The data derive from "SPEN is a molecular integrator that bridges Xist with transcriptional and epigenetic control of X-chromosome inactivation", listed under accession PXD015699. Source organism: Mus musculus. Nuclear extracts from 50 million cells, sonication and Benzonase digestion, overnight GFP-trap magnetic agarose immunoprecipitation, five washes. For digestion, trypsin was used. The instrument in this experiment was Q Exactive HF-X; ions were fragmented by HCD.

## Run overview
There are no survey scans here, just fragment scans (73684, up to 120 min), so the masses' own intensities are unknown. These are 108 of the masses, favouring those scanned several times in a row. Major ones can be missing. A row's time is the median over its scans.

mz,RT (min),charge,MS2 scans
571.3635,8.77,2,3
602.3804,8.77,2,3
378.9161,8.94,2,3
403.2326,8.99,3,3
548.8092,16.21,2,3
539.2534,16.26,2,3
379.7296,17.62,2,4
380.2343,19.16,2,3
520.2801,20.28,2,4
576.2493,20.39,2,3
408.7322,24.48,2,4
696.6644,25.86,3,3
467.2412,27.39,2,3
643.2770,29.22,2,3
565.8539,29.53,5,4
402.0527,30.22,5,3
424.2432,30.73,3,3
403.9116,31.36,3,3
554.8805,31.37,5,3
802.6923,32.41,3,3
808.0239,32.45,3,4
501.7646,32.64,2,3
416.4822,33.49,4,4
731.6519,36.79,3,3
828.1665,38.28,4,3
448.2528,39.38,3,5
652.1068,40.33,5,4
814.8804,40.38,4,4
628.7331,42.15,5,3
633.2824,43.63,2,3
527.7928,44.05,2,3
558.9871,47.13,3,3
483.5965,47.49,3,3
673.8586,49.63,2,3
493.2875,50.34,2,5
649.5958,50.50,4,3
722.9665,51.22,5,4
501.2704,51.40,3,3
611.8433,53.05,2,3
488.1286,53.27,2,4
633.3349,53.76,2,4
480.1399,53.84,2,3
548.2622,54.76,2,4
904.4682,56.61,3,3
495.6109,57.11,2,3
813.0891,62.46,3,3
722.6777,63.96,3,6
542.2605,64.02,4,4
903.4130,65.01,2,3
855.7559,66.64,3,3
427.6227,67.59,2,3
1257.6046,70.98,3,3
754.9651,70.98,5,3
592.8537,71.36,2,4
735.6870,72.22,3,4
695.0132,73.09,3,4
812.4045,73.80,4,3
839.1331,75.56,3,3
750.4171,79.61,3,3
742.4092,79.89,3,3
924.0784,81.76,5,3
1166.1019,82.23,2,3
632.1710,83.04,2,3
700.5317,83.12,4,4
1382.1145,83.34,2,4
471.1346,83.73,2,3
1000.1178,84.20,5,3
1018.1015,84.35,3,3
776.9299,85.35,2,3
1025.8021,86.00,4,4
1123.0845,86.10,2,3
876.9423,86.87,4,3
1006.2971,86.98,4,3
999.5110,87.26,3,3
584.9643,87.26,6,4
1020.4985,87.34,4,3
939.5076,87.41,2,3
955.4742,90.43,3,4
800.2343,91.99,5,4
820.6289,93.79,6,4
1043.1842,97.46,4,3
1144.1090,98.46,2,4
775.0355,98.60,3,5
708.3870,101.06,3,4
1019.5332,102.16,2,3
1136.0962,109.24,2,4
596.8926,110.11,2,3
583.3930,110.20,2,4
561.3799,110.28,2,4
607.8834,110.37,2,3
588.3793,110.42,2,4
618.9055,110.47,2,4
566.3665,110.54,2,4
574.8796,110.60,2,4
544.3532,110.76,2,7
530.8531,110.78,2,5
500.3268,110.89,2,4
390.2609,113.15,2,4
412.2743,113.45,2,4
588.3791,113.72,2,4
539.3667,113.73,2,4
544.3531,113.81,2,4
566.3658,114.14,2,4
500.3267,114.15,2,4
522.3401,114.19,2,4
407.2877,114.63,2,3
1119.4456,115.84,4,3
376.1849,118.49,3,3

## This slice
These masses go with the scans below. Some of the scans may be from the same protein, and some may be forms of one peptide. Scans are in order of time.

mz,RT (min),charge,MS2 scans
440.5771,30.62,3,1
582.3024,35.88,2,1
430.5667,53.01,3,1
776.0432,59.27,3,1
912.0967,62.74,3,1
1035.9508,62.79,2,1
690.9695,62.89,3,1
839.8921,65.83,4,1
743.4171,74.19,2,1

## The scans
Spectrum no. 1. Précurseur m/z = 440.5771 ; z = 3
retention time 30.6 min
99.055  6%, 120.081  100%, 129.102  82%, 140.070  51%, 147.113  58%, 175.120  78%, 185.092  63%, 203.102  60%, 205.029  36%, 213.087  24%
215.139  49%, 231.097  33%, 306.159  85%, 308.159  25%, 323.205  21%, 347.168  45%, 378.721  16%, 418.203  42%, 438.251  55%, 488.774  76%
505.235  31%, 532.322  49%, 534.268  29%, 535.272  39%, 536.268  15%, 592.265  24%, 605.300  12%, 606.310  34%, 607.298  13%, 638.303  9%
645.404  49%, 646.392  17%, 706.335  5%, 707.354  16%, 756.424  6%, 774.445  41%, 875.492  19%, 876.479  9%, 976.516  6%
Fragment ions: 147.113: y1 | 532.322: y4 | 645.404: y5 | 323.205: y5++ | 774.445: y6 | 875.492: y7 | 438.251: y7++ | 488.774: y8++ | 231.097: b2 | 129.102: y1-H2O | 378.721: y6-H2O++ | 213.087: b2-H2O | 203.102: a2
Peptide call: ETLTTELQTRK
Confidence in the match: firm, 99%
Also possible: none
From: Polycomb protein Suz12 (Suz12, Q80U70)

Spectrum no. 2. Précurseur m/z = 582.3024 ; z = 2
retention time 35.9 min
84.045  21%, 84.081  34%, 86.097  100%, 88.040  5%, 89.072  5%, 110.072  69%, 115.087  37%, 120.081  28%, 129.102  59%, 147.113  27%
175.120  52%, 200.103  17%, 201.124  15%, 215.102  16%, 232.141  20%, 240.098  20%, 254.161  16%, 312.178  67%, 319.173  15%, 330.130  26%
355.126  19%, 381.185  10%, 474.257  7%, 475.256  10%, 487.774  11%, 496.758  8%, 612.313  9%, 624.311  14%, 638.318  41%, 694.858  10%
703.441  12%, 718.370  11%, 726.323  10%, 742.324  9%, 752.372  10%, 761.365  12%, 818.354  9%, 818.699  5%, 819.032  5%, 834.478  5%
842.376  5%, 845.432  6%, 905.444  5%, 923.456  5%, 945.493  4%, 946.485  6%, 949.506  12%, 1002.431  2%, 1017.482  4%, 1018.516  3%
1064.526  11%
Fragment ions: 147.113: y1 | 703.441: y6 | 834.478: y7 | 949.506: y8 | 475.256: y8++ | 1064.526: y9 | 215.102: b2 | 330.130: b3 | 1017.482: b9 | 129.102: y1-H2O | 84.045: E-H2O immonium | 84.081: K-NH3 immonium | 86.097: L/I immonium | 88.040: D immonium
Peptide call: VDDMLSKVEK
Confidence in the match: firm, 99%
Also possible: none
From: Polycomb protein Suz12 (Suz12, Q80U70)

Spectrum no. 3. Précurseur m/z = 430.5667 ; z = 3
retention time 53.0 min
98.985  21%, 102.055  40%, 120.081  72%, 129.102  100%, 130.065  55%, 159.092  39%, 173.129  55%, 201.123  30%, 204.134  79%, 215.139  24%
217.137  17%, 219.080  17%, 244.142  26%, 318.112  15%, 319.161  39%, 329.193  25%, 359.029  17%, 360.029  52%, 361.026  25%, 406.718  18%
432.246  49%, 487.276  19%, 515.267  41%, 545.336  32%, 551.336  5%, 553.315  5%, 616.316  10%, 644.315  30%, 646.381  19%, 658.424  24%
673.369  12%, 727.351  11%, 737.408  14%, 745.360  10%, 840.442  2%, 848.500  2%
Fragment ions: 204.134: y2 | 319.161: y3 | 432.246: y4 | 545.336: y5 | 646.381: y6 | 329.193: b3 | 515.267: b4 | 644.315: b5 | 745.360: b6 | 129.102: y1-H2O | 727.351: b6-H2O | 840.442: b7-H2O | 487.276: a4 | 616.316: a5 | 102.055: E immonium | 159.092: W immonium
Peptide call: RATWETILDGK
Confidence in the match: firm, 99%
Also possible: none
From: Polycomb protein Suz12 (Suz12, Q80U70)

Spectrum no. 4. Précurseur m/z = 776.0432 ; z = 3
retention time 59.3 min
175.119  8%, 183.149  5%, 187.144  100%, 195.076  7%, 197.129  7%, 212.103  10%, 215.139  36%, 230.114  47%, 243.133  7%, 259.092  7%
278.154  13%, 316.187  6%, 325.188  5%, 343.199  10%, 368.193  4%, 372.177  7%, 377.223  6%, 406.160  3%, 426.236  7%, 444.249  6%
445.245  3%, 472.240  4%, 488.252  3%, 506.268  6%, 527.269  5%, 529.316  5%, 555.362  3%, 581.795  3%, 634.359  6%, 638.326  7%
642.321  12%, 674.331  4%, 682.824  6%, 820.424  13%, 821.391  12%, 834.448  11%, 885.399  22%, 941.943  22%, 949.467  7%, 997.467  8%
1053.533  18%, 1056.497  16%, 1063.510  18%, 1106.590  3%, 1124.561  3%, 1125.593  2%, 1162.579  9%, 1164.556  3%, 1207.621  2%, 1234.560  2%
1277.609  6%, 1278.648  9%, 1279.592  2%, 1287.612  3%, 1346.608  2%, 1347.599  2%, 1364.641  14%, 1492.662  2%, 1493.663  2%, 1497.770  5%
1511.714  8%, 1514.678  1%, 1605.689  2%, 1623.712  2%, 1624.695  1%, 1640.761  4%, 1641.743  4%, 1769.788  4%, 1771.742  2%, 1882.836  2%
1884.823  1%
Fragment ions: 278.154: y2 | 377.223: y3 | 506.268: y4 | 634.359: y5 | 820.424: y7 | 949.467: y8 | 1063.510: y9 | 1162.579: y10 | 581.795: y10++ | 1277.609: y11 | 1364.641: y12 | 682.824: y12++ | 1511.714: y13 | 1640.761: y14 | 1769.788: y15 | 885.399: y15++ | 941.943: y16++ | 1056.497: y18++ | 215.139: b2 | 316.187: b3 | 444.249: b4 | 1164.556: b10 | 488.252: y4-H2O | 1623.712: y14-NH3 | 997.467: y17-NH3++ | 197.129: b2-H2O | 426.236: b4-H2O | 187.144: a2 | 212.103: internal TQ-H2O | 230.114: internal TQ | 243.133: internal IE | 259.092: internal EE | 325.188: internal ITQ-H2O | 343.199: internal ITQ | 372.177: internal IEE | 406.160: internal EEF | 472.240: internal TQIE
Peptide call: TITQIEEFSDVNEGEKEVMK
Confidence in the match: firm, 99%
Also possible: none
From: Polycomb protein Suz12 (Suz12, Q80U70)

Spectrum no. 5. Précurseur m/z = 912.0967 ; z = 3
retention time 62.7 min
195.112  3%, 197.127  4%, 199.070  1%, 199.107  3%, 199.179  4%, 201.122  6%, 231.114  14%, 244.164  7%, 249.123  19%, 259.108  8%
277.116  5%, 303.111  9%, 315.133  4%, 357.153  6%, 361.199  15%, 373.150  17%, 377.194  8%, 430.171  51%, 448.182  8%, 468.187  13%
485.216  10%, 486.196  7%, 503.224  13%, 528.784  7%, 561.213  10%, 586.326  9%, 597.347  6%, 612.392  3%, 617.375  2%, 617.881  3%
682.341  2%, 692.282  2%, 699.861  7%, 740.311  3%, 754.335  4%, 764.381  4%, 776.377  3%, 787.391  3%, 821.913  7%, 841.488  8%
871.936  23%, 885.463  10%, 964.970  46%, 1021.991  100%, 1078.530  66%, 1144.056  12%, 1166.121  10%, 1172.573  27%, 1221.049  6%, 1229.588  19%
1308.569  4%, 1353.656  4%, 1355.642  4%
Fragment ions: 612.392: y5 | 528.784: y9++ | 699.861: y12++ | 764.381: y13++ | 871.936: y15++ | 964.970: y17++ | 1021.991: y18++ | 1078.530: y19++ | 1144.056: y20++ | 1172.573: y21++ | 1229.588: y22++ | 277.116: b2 | 448.182: b4 | 1221.049: y22-NH3++ | 259.108: b2-H2O | 373.150: b3-H2O | 430.171: b4-H2O | 561.213: b5-H2O | 249.123: a2 | 303.111: internal NGM
Peptide call: EFNGMINGETNENIDVSEELPARR
Confidence in the match: good, 90%
Also possible: none
From: Polycomb protein Suz12 (Suz12, Q80U70)

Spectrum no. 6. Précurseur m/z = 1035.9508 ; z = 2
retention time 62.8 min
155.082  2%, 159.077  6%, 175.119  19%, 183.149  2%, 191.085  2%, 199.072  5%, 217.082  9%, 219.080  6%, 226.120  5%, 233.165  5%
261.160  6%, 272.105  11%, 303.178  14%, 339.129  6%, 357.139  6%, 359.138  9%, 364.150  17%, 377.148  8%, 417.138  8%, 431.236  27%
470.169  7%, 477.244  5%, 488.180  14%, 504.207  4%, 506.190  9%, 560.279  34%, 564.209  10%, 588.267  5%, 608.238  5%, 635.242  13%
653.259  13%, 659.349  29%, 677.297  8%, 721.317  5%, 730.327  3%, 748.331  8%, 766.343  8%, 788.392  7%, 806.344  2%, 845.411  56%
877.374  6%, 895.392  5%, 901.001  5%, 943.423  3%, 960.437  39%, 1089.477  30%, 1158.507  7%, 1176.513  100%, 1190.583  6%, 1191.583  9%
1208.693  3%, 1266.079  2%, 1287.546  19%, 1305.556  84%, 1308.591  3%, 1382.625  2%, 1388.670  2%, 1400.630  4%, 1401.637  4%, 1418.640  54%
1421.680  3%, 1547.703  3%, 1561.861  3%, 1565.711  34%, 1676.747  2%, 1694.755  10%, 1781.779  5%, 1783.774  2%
Fragment ions: 175.119: y1 | 303.178: y2 | 431.236: y3 | 560.279: y4 | 659.349: y5 | 788.392: y6 | 845.411: y7 | 960.437: y8 | 1089.477: y9 | 1176.513: y10 | 1305.556: y11 | 1418.640: y12 | 1565.711: y13 | 1694.755: y14 | 1781.779: y15 | 159.077: b2 | 377.148: b4 | 506.190: b5 | 653.259: b6 | 766.343: b7 | 895.392: b8 | 1158.507: y10-H2O | 1287.546: y11-H2O | 1400.630: y12-H2O | 1547.703: y13-H2O | 1676.747: y14-H2O | 272.105: b3-H2O | 359.138: b4-H2O | 488.180: b5-H2O | 748.331: b7-H2O | 877.374: b8-H2O | 191.085: internal SM-CO | 199.072: internal SE-H2O | 217.082: internal SE | 219.080: internal SM | 233.165: internal FL-CO | 261.160: internal FL | 364.150: internal SEF | 1401.637: y12-H2O isotope
Peptide call: ASMSEFLESEDGEVEQQR
Confidence in the match: firm, 99%
Also possible: none
From: Polycomb protein Suz12 (Suz12, Q80U70)

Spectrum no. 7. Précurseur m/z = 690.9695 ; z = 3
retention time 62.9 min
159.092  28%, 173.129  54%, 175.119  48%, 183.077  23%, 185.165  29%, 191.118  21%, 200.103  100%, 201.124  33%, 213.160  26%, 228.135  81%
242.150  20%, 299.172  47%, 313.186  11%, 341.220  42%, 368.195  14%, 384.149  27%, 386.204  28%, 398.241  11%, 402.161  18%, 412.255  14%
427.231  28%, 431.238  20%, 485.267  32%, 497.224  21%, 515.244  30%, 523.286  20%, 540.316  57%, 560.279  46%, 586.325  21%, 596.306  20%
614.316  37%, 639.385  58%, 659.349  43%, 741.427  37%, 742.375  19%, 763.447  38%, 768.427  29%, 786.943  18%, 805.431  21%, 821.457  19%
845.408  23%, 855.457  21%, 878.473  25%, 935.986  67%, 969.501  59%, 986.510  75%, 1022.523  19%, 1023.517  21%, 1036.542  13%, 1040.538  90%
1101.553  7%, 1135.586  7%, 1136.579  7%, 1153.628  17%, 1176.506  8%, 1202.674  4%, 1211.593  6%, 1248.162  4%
Same neutral mass as scan 6, in a different charge state and at about the same time. Recurring here: that scan's y1, y3, y4, y5, y7 and y10.
Fragment ions: 175.119: y1 | 431.238: y3 | 560.279: y4 | 659.349: y5 | 845.408: y7 | 1176.506: y10
Peptide call: ASMSEFLESEDGEVEQQR
Confidence in the match: good, 90%
Also possible: none
From: Polycomb protein Suz12 (Suz12, Q80U70)

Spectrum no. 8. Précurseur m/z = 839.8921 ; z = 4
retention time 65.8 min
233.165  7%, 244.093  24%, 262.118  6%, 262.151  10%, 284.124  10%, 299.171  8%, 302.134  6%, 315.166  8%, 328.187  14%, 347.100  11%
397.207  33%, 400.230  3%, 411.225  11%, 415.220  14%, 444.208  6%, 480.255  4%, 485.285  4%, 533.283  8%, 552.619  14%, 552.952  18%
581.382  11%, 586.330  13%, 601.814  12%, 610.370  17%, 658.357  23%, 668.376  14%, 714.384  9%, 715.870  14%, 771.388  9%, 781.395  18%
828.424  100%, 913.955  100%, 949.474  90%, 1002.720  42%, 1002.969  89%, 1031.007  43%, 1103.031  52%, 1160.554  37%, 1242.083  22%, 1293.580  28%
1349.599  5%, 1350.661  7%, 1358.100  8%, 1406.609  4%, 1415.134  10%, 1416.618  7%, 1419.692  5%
Fragment ions: 262.151: y2 | 480.255: y4 | 781.395: y7 | 533.283: y9++ | 601.814: y10++ | 658.357: y11++ | 715.870: y12++ | 828.424: y14++ | 552.619: y14+++ | 913.955: y16++ | 949.474: y17++ | 1031.007: y18++ | 1103.031: y20++ | 1160.554: y21++ | 1242.083: y22++ | 1293.580: y23++ | 1358.100: y24++ | 1415.134: y25++ | 328.187: b3 | 415.220: b4 | 771.388: b7 | 1349.599: y24-NH3++ | 1406.609: y25-NH3++ | 397.207: b4-H2O | 244.093: internal NE | 284.124: internal DVS-H2O | 302.134: internal DVS | 315.166: internal SIN | 347.100: internal NEC | 444.208: internal SINE | 552.952: y14+++ isotope
Peptide call: IDVSINECYDGSYAGNPQDIHRQPGFAFSR
Confidence in the match: firm, 99%
Also possible: none
From: Polycomb protein Suz12 (Suz12, Q80U70)

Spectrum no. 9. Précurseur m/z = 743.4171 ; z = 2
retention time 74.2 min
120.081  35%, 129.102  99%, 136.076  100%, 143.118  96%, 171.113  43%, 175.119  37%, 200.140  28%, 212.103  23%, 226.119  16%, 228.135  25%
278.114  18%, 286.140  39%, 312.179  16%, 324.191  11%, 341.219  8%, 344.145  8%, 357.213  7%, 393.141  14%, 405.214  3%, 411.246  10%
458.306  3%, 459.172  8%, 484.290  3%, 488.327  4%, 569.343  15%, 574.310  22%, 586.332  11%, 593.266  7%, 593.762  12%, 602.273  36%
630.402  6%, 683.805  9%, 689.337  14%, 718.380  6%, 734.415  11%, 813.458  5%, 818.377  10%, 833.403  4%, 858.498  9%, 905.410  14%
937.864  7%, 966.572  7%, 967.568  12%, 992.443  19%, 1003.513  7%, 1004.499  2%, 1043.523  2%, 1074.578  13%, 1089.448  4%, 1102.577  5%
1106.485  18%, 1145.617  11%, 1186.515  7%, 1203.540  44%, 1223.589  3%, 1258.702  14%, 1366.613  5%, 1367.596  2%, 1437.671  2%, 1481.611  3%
Fragment ions: 175.119: y1 | 458.306: y4 | 858.498: y8 | 1074.578: y10 | 1145.617: y11 | 1258.702: y12 | 228.135: b2 | 341.219: b3 | 324.191: b3-NH3 | 200.140: a2 | 734.415: parent-H2O++
Peptide call: QVLASEEVTALLGR
Confidence in the match: firm, 99%
Also possible: none
From: Lysine-specific demethylase 5C (Kdm5c, P41230)
Another precursor seems to contribute: GLDVEDVKFVINYDYPNSSEDYVHR [z=4] - 171.113: b2 | 286.140: b3 | 312.179: y2 | 411.246: y3 | 574.310: y4 | 689.337: y5 | 818.377: y6 | 905.410: y7 | 992.443: y8 | 1003.513: b9 | 1102.577: b10 | 1106.485: y9 | 1203.540: y10 | 1366.613: y11

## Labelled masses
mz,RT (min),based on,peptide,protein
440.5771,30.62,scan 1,ETLTTELQTRK,Suz12
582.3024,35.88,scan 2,VDDMLSKVEK,Suz12
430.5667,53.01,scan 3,RATWETILDGK,Suz12
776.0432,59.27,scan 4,TITQIEEFSDVNEGEKEVMK,Suz12
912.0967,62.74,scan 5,EFNGMINGETNENIDVSEELPARR,Suz12
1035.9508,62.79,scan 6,ASMSEFLESEDGEVEQQR,Suz12
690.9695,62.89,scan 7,ASMSEFLESEDGEVEQQR,Suz12
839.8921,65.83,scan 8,IDVSINECYDGSYAGNPQDIHRQPGFAFSR,Suz12
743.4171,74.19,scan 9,QVLASEEVTALLGR,Kdm5c

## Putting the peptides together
- Scans 1, 2, 3, 4, 5, 6, 7 and 8: 7 peptides of Polycomb protein Suz12 (Suz12, Q80U70). These scans cover residues 136-145, 263-286, 333-343, 406-416, 489-518, 540-557 and 598-617 of its 741 residues.